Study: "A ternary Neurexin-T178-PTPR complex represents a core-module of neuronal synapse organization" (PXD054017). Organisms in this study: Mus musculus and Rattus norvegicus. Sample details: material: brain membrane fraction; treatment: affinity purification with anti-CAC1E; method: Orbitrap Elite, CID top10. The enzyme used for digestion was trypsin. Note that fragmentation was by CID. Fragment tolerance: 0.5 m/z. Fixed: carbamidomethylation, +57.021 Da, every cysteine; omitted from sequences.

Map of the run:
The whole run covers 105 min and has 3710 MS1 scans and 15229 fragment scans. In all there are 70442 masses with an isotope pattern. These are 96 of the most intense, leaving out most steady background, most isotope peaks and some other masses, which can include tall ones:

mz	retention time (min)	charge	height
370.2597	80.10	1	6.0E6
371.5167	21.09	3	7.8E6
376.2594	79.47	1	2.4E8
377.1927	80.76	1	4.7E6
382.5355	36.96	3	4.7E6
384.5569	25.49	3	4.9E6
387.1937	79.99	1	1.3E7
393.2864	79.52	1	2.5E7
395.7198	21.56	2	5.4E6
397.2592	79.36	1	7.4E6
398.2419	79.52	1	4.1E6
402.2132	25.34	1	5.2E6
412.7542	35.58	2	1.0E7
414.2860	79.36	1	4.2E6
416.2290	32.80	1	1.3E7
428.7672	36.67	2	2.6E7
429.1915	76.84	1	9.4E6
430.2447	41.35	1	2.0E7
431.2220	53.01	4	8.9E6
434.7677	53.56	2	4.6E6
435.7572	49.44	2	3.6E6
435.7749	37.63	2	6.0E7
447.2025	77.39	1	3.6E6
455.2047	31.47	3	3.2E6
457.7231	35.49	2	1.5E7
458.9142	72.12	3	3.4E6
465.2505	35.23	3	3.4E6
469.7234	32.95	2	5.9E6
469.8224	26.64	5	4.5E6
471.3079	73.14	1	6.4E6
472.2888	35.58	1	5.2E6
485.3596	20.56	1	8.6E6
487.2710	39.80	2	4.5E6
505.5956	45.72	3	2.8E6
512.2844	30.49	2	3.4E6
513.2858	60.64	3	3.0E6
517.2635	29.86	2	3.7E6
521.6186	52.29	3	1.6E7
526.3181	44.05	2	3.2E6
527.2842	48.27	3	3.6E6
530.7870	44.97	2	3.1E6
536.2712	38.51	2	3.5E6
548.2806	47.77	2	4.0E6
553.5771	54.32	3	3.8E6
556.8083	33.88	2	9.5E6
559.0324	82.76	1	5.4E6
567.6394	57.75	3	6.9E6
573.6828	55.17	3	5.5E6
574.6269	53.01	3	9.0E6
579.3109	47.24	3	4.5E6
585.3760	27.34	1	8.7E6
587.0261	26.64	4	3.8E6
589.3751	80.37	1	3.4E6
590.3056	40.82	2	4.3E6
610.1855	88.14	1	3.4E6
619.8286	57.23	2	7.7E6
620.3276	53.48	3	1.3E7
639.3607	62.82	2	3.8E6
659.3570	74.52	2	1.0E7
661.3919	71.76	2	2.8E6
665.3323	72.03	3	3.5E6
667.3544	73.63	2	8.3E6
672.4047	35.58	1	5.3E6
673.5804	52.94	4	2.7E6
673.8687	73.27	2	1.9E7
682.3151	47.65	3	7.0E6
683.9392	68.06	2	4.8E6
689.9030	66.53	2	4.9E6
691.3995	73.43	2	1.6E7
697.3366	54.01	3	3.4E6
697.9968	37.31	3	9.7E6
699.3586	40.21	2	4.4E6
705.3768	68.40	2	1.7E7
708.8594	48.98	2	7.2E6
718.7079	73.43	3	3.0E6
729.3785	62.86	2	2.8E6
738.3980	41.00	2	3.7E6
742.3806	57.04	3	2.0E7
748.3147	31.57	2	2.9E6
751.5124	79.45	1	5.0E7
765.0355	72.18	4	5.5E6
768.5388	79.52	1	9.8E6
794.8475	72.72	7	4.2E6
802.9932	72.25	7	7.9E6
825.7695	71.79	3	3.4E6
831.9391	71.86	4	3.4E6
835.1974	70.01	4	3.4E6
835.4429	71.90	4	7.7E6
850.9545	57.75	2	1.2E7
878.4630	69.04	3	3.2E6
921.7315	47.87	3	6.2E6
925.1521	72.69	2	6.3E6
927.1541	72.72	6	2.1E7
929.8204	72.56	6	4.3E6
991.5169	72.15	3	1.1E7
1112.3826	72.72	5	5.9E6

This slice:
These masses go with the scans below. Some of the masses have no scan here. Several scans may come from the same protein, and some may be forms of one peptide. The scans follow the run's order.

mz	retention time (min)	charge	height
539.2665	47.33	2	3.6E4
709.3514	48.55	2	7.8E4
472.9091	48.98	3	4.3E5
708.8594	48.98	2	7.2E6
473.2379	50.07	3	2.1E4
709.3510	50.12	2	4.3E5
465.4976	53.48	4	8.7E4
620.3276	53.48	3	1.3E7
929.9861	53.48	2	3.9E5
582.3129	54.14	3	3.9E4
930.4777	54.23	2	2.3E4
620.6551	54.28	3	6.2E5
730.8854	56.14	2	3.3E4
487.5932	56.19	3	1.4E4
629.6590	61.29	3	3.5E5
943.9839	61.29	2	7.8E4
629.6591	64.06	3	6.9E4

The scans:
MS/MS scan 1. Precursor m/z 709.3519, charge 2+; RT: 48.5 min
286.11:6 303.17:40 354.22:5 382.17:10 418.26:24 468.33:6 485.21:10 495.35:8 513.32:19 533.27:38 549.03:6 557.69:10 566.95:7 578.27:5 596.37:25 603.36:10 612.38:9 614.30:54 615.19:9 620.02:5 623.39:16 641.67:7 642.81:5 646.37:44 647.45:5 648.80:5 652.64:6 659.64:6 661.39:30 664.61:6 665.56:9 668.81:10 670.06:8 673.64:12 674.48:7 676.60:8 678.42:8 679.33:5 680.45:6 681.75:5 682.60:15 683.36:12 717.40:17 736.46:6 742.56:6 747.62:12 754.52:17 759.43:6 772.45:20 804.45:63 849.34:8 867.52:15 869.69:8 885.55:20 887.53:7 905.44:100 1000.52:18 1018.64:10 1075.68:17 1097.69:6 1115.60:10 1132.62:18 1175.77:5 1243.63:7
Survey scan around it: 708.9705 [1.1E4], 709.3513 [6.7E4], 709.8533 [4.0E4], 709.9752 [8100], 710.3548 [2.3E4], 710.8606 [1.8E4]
Peak identities:
mz,ion
303.17,y2 +QR
418.26,y3 +N(deam)
533.27,y4 +D
646.37,y5 +L
717.40,y6 +A
804.45,y7 +S
905.44,y8 +T
1018.64,y9 +L
1075.68,y10 +G
1132.62,y11 +G
566.95,y11++
623.39,y12++ +I
513.32,b6
614.30,b7 +T
772.45,b9 +SA
885.55,b10 +L
1000.52,b11 +D
1115.60,b12 +N(deam)
1243.63,b13 +Q
887.53,y8-H2O
382.17,b5-H2O
495.35,b6-H2O
596.37,b7-H2O
754.52,b9-H2O
867.52,b10-H2O
1097.69,b12-H2O
615.19,b7 13C
647.45,y5 13C
Ranked matches:
- GDIGGLTSALDN(deam)QR [very likely]
From: Voltage-dependent R-type calcium channel subunit alpha-1E (Cacna1e, Q61290, Mus musculus)

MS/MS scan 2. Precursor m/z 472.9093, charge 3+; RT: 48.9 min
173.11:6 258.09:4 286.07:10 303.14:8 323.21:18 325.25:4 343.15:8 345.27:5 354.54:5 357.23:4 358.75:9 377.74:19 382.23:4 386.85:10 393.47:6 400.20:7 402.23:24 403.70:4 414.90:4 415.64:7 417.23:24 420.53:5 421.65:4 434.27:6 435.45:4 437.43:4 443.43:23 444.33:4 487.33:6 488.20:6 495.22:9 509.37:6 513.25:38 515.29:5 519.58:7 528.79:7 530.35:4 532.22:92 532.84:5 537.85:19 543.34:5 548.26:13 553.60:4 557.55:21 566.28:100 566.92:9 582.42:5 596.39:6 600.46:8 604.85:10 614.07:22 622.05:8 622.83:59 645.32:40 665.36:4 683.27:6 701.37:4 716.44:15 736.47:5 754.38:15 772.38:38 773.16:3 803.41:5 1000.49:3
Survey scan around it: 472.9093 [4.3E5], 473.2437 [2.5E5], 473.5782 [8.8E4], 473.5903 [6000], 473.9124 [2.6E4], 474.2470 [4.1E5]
Relative to scan 1, this peptide measures about 0.98 Da lighter. Shared peaks include that scan's b6, b9, b11 and y2.
Peak identities:
mz,ion
303.14,y2 +QR
417.23,y3 +N
532.22,y4 +D
645.32,y5 +L
323.21,y5++
716.44,y6 +A
358.75,y6++
803.41,y7 +S
402.23,y7++
509.37,y9++ +LT
537.85,y10++ +G
566.28,y11++ +G
622.83,y12++ +I
173.11,b2 +GD
286.07,b3 +I
343.15,b4 +G
513.25,b6 +GL
701.37,b8 +TS
772.38,b9 +A
386.85,b9++
443.43,b10++ +L
1000.49,b11 +D
622.05,b13++ +NQ
382.23,b5-H2O
495.22,b6-H2O
683.27,b8-H2O
754.38,b9-H2O
377.74,b9-H2O++
258.09,a3
Ranked matches:
- GDIGGLTSALDNQR [near certain]
From: Voltage-dependent R-type calcium channel subunit alpha-1E (Cacna1e, Q61290, Mus musculus)

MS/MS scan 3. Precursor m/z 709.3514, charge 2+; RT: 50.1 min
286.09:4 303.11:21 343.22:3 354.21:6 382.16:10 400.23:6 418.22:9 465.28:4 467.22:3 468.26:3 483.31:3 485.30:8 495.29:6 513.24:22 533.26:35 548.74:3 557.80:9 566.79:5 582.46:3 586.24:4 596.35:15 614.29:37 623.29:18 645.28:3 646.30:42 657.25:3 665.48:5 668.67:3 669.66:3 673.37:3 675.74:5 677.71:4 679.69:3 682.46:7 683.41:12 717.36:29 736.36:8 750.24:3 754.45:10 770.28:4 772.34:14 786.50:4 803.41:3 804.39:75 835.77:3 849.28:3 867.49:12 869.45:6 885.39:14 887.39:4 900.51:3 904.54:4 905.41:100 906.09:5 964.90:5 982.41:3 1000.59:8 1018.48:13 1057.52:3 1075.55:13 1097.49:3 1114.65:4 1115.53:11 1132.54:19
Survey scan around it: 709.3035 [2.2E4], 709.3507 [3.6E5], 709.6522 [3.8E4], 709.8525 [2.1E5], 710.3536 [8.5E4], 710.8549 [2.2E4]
The same precursor as scan 1, but 2 min later. Shared peaks include that scan's y6, y7, y8, y9, y10, y11, y11++ and y12++.
Peak identities:
mz,ion
303.11,y2 +QR
418.22,y3 +N(deam)
533.26,y4 +D
646.30,y5 +L
717.36,y6 +A
804.39,y7 +S
905.41,y8 +T
1018.48,y9 +L
1075.55,y10 +G
1132.54,y11 +G
566.79,y11++
623.29,y12++ +I
343.22,b4
513.24,b6 +GL
614.29,b7 +T
772.34,b9 +SA
885.39,b10 +L
1115.53,b12 +DN(deam)
887.39,y8-H2O
1057.52,y10-H2O
557.80,y11-H2O++
382.16,b5-H2O
495.29,b6-H2O
596.35,b7-H2O
683.41,b8-H2O
754.45,b9-H2O
867.49,b10-H2O
982.41,b11-H2O
1097.49,b12-H2O
485.30,a6
673.37,a8
Ranked matches:
- GDIGGLTSALDN(deam)QR [very likely]
- GDIGGLTSALDNQ(deam)R [long shot]
These differ only in where the modification sits.
From: Voltage-dependent R-type calcium channel subunit alpha-1E (Cacna1e, Q61290, Mus musculus)

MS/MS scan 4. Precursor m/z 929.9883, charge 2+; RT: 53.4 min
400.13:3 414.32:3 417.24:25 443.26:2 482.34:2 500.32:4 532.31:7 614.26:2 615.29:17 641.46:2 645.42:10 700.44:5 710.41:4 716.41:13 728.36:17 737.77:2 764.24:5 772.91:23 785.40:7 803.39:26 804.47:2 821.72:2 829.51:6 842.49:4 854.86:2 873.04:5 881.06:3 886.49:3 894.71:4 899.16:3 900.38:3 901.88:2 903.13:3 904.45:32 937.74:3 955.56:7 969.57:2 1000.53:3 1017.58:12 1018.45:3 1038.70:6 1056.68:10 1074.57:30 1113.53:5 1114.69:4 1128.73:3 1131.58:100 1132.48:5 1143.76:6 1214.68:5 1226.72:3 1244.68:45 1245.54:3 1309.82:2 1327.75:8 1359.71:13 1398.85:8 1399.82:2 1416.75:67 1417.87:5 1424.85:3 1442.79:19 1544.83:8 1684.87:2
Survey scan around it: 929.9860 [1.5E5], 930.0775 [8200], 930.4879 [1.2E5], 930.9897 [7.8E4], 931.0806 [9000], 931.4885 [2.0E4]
Relative to scan 2, this peptide measures about 442.26 Da heavier. Shared peaks include scan 2's y3, y4, y5, y6 and y7. Shifted by that mass: scan 2's b2 to 615.29 (b7 here), b3 to 728.36 (b8 here), b6 to 955.56 (b11 here), b8 to 1143.76 (b13 here), b9 to 1214.68 (b14 here).
Peak identities:
mz,ion
417.24,y3 +NQR
532.31,y4 +D
645.42,y5 +L
716.41,y6 +A
803.39,y7 +S
904.45,y8 +T
1017.58,y9 +L
1074.57,y10 +G
1131.58,y11 +G
1244.68,y12 +I
1359.71,y13 +D
1416.75,y14 +G
1544.83,y15 +K
772.91,y15++
829.51,y16++ +L
873.04,y17++ +S
443.26,b5
500.32,b6 +G
615.29,b7 +D
728.36,b8 +I
842.49,b10 +GG
955.56,b11 +L
1056.68,b12 +T
1143.76,b13 +S
1214.68,b14 +A
1327.75,b15 +L
1442.79,b16 +D
1684.87,b18 +NQ
400.13,y3-NH3
886.49,y8-H2O
1000.53,y9-NH3
1113.53,y11-H2O
1226.72,y12-H2O
1398.85,y14-H2O
482.34,b6-H2O
710.41,b8-H2O
1038.70,b12-H2O
1309.82,b15-H2O
1424.85,b16-H2O
700.44,a8
804.47,y7 13C
1018.45,y9 13C
1114.69,y11-H2O 13C
1132.48,y11 13C
1245.54,y12 13C
1399.82,y14-H2O 13C
1417.87,y14 13C
Ranked matches:
- GGSLKGDIGGLTSALDNQR [near certain]
From: Voltage-dependent R-type calcium channel subunit alpha-1E (Cacna1e, Q61290, Mus musculus)

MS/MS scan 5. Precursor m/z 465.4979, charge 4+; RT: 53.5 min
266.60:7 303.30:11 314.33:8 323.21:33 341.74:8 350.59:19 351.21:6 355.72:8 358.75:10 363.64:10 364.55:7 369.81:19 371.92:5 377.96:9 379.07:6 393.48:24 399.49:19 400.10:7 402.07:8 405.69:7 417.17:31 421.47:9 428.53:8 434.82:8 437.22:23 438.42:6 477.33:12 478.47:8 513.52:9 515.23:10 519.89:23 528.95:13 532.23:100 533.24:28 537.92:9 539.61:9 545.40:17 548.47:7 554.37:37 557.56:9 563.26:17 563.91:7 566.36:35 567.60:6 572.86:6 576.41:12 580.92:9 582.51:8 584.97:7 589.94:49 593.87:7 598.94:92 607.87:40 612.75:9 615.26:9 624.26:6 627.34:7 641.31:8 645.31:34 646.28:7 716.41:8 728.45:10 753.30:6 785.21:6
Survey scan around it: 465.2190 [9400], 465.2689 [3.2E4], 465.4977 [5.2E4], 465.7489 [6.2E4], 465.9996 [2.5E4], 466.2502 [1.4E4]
The same neutral mass as scan 4, in a different charge state and at about the same time. Shared peaks include that scan's b7, b8, y3, y4, y5 and y6.
Peak identities:
mz,ion
303.30,y2 +QR
417.17,y3 +N
532.23,y4 +D
266.60,y4++
645.31,y5 +L
323.21,y5++
716.41,y6 +A
358.75,y6++
537.92,y10++
566.36,y11++ +G
615.26,b7
728.45,b8 +I
393.48,b9++ +G
607.87,b14++
515.23,y4-NH3
627.34,y5-H2O
519.89,b12-H2O++
563.26,b13-H2O++
598.94,b14-H2O++
528.95,b12++ or y10-H2O++
533.24,y4 13C
646.28,y5 13C
Ranked matches:
- GGSLKGDIGGLTSALDNQR [near certain]
From: Voltage-dependent R-type calcium channel subunit alpha-1E (Cacna1e, Q61290, Mus musculus)

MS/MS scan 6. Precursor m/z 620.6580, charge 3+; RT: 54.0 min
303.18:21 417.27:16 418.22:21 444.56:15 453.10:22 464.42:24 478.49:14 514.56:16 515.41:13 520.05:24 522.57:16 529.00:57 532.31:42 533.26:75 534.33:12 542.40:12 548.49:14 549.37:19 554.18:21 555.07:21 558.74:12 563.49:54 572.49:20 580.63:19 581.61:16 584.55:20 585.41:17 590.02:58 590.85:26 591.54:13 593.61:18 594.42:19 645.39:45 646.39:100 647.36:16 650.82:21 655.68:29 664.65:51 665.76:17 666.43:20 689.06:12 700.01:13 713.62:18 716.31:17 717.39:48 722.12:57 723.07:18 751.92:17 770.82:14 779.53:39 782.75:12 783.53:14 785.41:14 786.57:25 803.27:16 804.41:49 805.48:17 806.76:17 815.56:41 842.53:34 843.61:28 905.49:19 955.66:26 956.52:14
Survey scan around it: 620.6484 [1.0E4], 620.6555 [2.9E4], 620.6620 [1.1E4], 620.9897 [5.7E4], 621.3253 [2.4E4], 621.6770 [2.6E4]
Against scan 1, the neutral mass is about 442.26 Da heavier. Shared peaks include that scan's y2, y3, y4, y5, y6, y7 and y8.
Peak identities:
mz,ion
303.18,y2 +QR
418.22,y3 +N(deam)
533.26,y4 +D
646.39,y5 +L
717.39,y6 +A
804.41,y7 +S
905.49,y8 +T
785.41,b9
842.53,b10 +G
478.49,b11++ +L
529.00,b12++ +T
572.49,b13++ +S
664.65,b15++ +AL
722.12,b16++ +D
779.53,b17++ +N(deam)
563.49,b13-H2O++
534.33,y4 13C
647.36,y5 13C
805.48,y7 13C
Ranked matches:
- GGSLKGDIGGLTSALDN(deam)QR [very likely]
From: Voltage-dependent R-type calcium channel subunit alpha-1E (Cacna1e, Q61290, Mus musculus)

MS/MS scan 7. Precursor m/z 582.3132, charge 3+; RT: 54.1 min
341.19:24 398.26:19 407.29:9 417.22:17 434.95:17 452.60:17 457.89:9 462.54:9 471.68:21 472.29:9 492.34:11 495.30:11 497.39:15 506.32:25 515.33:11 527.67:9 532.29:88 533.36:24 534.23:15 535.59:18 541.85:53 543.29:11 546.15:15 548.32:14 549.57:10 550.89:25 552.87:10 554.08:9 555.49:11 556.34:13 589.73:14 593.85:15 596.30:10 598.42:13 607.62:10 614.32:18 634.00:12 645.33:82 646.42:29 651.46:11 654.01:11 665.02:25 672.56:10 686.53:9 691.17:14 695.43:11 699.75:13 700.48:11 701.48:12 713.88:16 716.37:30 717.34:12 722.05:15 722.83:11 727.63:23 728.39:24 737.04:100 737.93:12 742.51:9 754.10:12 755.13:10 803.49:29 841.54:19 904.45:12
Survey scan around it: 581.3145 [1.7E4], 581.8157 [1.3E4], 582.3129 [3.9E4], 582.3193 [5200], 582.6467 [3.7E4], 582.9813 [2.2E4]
Against scan 4, the neutral mass is about 114.04 Da lighter. Recurring here: scan 4's y3, y4, y5, y6, y7 and y8. Moved by the same mass: scan 4's b8 to 614.32 (b6 here), b10 to 728.39 (b8 here), b11 to 841.54 (b9 here).
Peak identities:
mz,ion
417.22,y3 +NQR
532.29,y4 +D
645.33,y5 +L
716.37,y6 +A
803.49,y7 +S
904.45,y8 +T
614.32,b6
728.39,b8 +GG
841.54,b9 +L
515.33,b11++ +TS
550.89,b12++ +A
607.62,b13++ +L
665.02,b14++ +D
722.05,b15++ +N
596.30,b6-H2O
541.85,b12-H2O++
533.36,y4 13C
646.42,y5 13C
717.34,y6 13C
Ranked matches:
- SLKGDIGGLTSALDNQR [near certain]
From: Voltage-dependent R-type calcium channel subunit alpha-1E (Cacna1e, Q61290, Mus musculus)

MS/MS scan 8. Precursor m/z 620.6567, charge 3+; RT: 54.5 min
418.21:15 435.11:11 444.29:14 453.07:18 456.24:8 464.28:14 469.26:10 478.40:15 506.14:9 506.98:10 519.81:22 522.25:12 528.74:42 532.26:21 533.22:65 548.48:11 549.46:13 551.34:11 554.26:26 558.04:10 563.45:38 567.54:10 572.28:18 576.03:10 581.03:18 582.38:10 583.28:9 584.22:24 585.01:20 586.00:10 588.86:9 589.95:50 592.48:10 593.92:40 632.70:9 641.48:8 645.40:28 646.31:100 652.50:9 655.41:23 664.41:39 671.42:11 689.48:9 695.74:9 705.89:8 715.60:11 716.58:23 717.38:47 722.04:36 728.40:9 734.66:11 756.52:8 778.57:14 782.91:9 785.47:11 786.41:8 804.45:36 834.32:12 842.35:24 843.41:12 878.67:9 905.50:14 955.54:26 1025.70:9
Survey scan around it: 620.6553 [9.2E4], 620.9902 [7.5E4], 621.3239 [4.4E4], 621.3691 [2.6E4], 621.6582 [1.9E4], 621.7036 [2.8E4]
The same precursor as scan 6. A modification may sit on another residue here, which would move the fragments between the two sites. Shared peaks include that scan's b15++, b16++, y3, y4, y5, y6, y7 and y8.
Peak identities:
mz,ion
418.21,y3 +NQ(deam)R
533.22,y4 +D
646.31,y5 +L
717.38,y6 +A
804.45,y7 +S
905.50,y8 +T
728.40,b8
785.47,b9 +G
842.35,b10 +G
955.54,b11 +L
478.40,b11++
528.74,b12++ +T
572.28,b13++ +S
664.41,b15++ +AL
722.04,b16++ +D
563.45,b13-H2O++
Ranked matches:
- GGSLKGDIGGLTSALDNQ(deam)R [likely]
- GGSLKGDIGGLTSALDN(deam)QR [long shot]
These differ only in where the modification sits.
From: Voltage-dependent R-type calcium channel subunit alpha-1E (Cacna1e, Q61290, Mus musculus)

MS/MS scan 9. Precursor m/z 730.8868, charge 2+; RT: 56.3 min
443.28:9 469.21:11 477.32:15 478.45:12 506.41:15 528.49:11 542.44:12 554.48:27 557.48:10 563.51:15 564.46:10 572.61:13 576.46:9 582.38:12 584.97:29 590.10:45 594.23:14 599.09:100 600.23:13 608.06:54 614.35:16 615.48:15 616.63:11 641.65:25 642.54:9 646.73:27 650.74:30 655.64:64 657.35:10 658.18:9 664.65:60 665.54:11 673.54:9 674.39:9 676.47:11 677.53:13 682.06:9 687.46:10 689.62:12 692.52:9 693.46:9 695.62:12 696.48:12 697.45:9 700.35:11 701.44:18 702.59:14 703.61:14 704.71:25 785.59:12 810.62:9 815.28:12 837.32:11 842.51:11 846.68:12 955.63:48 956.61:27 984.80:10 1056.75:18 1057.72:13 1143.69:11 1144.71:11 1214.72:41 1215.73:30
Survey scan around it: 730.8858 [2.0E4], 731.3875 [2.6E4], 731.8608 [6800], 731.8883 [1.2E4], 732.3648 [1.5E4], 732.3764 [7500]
Against scan 4, this peptide measures about 398.20 Da lighter. Recurring here: that scan's b5, b7, b10, b11, b12, b13 and b14. Moved by the same mass: that scan's y8 to 506.41 (y5 here), y10 to 676.47 (y7 here), y12 to 846.68 (y9 here).
Peak identities:
mz,ion
506.41,y5
676.47,y7 +GL
846.68,y9 +IG
443.28,b5
615.48,b7 +GD
785.59,b9 +IG
842.51,b10 +G
955.63,b11 +L
1056.75,b12 +T
1143.69,b13 +S
1214.72,b14 +A
608.06,b14++
664.65,b15++ +L
956.61,b11 13C
1057.72,b12 13C
1215.73,b14 13C
Ranked matches:
- GGSLKGDIGGLTSALD [near certain]
From: Voltage-dependent R-type calcium channel subunit alpha-1E (Cacna1e, Q61290, Mus musculus)

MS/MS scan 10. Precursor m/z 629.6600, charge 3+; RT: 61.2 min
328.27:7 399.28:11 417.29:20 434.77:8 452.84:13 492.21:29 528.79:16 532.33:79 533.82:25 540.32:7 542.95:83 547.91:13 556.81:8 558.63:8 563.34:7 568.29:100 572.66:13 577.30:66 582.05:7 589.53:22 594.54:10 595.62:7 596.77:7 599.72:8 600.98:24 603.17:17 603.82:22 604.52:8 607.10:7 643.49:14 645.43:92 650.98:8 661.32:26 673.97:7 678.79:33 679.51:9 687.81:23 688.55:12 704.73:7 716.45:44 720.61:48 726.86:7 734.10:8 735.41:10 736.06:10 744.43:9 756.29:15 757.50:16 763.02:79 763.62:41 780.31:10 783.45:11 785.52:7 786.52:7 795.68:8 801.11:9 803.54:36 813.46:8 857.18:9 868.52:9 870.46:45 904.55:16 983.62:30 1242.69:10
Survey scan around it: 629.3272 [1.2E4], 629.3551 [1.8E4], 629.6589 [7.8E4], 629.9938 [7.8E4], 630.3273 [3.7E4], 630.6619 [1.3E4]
Peak identities:
mz,ion
417.29,y3 +NQR
532.33,y4 +D
645.43,y5 +L
716.45,y6 +A
803.54,y7 +S
904.55,y8 +T
452.84,y8++
643.49,b7
813.46,b9 +IG
870.46,b10 +G
983.62,b11 +L
492.21,b11++
542.95,b12++ +T
1242.69,b14 +SA
678.79,b15++ +L
736.06,b16++ +D
857.18,b18++ +NQ
399.28,y3-H2O
785.52,y7-H2O
533.82,b12-H2O++
726.86,b16-H2O++
Ranked matches:
- (fo)-GGSLKGDIGGLTSALDNQR [toss-up]
- GGS(fo)LKGDIGGLTSALDNQR [long shot]
These differ only in where the modification sits.
From: Voltage-dependent R-type calcium channel subunit alpha-1E (Cacna1e, Q61290, Mus musculus), if the peptide is right

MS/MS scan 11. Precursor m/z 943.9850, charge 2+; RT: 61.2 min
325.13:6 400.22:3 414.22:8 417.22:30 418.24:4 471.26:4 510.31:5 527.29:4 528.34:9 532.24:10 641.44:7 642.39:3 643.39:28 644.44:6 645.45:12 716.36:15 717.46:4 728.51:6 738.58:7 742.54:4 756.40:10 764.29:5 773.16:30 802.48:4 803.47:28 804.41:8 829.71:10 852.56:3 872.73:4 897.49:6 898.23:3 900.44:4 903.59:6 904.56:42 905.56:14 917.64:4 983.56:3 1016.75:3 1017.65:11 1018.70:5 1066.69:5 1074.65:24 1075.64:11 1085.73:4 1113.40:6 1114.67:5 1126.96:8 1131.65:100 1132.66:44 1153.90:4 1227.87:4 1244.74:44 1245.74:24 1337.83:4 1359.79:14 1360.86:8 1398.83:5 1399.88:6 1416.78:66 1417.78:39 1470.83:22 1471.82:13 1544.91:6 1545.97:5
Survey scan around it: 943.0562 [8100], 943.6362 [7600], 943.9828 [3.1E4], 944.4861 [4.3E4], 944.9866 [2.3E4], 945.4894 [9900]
Compared with scan 5, the neutral mass is about 27.99 Da heavier. Shared peaks include that scan's y3, y4, y5 and y6. Shifted by that mass: scan 5's b7 to 643.39, b8 to 756.40.
Peak identities:
mz,ion
417.22,y3 +NQR
532.24,y4 +D
645.45,y5 +L
716.36,y6 +A
803.47,y7 +S
904.56,y8 +T
1017.65,y9 +L
1074.65,y10 +G
1131.65,y11 +G
1244.74,y12 +I
1359.79,y13 +D
1416.78,y14 +G
1544.91,y15 +K
773.16,y15++
829.71,y16++ +L
471.26,b5
528.34,b6 +G
643.39,b7 +D
756.40,b8 +I
983.56,b11 +GGL
1470.83,b16
400.22,y3-NH3
1114.67,y11-NH3
1398.83,y14-H2O
325.13,b4-H2O
510.31,b6-H2O
738.58,b8-H2O
852.56,b10-H2O
1066.69,b12-H2O
1337.83,b15-H2O
728.51,a8
418.24,y3 13C
644.44,b7 13C
717.46,y6 13C
804.41,y7 13C
905.56,y8 13C
1018.70,y9 13C
1075.64,y10 13C
1132.66,y11 13C
1245.74,y12 13C
1360.86,y13 13C
1417.78,y14 13C
1471.82,b16 13C
1545.97,y15 13C
Ranked matches:
- (fo)-GGSLKGDIGGLTSALDNQR [likely]
- GGS(fo)LKGDIGGLTSALDNQR [long shot]
These differ only in where the modification sits.
From: Voltage-dependent R-type calcium channel subunit alpha-1E (Cacna1e, Q61290, Mus musculus)

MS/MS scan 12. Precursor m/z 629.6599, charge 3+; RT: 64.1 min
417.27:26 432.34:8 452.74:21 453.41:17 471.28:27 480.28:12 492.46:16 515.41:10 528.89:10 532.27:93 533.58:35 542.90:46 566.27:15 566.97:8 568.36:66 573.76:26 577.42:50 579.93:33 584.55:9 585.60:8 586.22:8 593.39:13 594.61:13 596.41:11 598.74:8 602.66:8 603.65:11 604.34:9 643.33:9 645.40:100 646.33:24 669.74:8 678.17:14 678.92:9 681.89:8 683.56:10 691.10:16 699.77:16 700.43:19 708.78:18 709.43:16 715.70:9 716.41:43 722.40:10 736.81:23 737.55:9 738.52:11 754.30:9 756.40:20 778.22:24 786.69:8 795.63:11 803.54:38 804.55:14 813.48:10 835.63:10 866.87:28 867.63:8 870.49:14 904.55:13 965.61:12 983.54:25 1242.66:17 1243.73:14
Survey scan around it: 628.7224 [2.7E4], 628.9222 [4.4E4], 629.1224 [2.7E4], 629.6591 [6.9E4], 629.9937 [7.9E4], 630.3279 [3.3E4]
Against scan 5, this peptide measures about 28.00 Da heavier. Recurring here: scan 5's y3, y4, y5, y6 and y11++. Moved by the same mass: that scan's b7 to 643.33, b8 to 756.40.
Peak identities:
mz,ion
417.27,y3 +NQR
532.27,y4 +D
645.40,y5 +L
716.41,y6 +A
803.54,y7 +S
904.55,y8 +T
452.74,y8++
566.27,y11++ +GGL
786.69,y15++
471.28,b5
643.33,b7 +GD
756.40,b8 +I
813.48,b9 +G
870.49,b10 +G
983.54,b11 +L
492.46,b11++
542.90,b12++ +T
1242.66,b14 +SA
577.42,b13-H2O++
646.33,y5 13C
804.55,y7 13C
1243.73,b14 13C
Ranked matches:
- GGSLK(fo)GDIGGLTSALDNQR [toss-up]
- (fo)-GGSLKGDIGGLTSALDNQR [long shot]
- GGS(fo)LKGDIGGLTSALDNQR [long shot]
These differ only in where the modification sits.
From: Voltage-dependent R-type calcium channel subunit alpha-1E (Cacna1e, Q61290, Mus musculus)

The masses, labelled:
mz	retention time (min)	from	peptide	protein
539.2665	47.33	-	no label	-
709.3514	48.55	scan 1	GDIGGLTSALDN(deam)QR	Cacna1e
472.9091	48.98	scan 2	GDIGGLTSALDNQR	Cacna1e
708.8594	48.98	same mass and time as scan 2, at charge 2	GDIGGLTSALDNQR	Cacna1e
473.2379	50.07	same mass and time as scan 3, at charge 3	GDIGGLTSALDN(deam)QR (site uncertain)	Cacna1e
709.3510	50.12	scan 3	GDIGGLTSALDN(deam)QR (site uncertain)	Cacna1e
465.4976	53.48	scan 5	GGSLKGDIGGLTSALDNQR	Cacna1e
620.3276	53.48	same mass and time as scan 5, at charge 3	GGSLKGDIGGLTSALDNQR	Cacna1e
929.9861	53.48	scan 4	GGSLKGDIGGLTSALDNQR	Cacna1e
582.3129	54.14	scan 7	SLKGDIGGLTSALDNQR	Cacna1e
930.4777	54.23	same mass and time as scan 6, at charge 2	GGSLKGDIGGLTSALDN(deam)QR	Cacna1e
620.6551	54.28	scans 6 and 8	GGSLKGDIGGLTSALDN(deam)QR	Cacna1e
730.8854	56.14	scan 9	GGSLKGDIGGLTSALD	Cacna1e
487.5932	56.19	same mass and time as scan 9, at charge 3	GGSLKGDIGGLTSALD	Cacna1e
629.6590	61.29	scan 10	(fo)-GGSLKGDIGGLTSALDNQR (only a guess)	Cacna1e, if the peptide is right
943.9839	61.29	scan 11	(fo)-GGSLKGDIGGLTSALDNQR (site uncertain)	Cacna1e
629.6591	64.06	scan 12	GGSLK(fo)GDIGGLTSALDNQR (site uncertain)	Cacna1e

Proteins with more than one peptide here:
- Scans 1, 2, 3, 4, 5, 6, 7, 8, 9, 11 and 12: 4 peptides of Voltage-dependent R-type calcium channel subunit alpha-1E (Cacna1e, Q61290, Mus musculus). These scans cover residues 854-872 of its 2272 residues. Scan 10 may belong here too.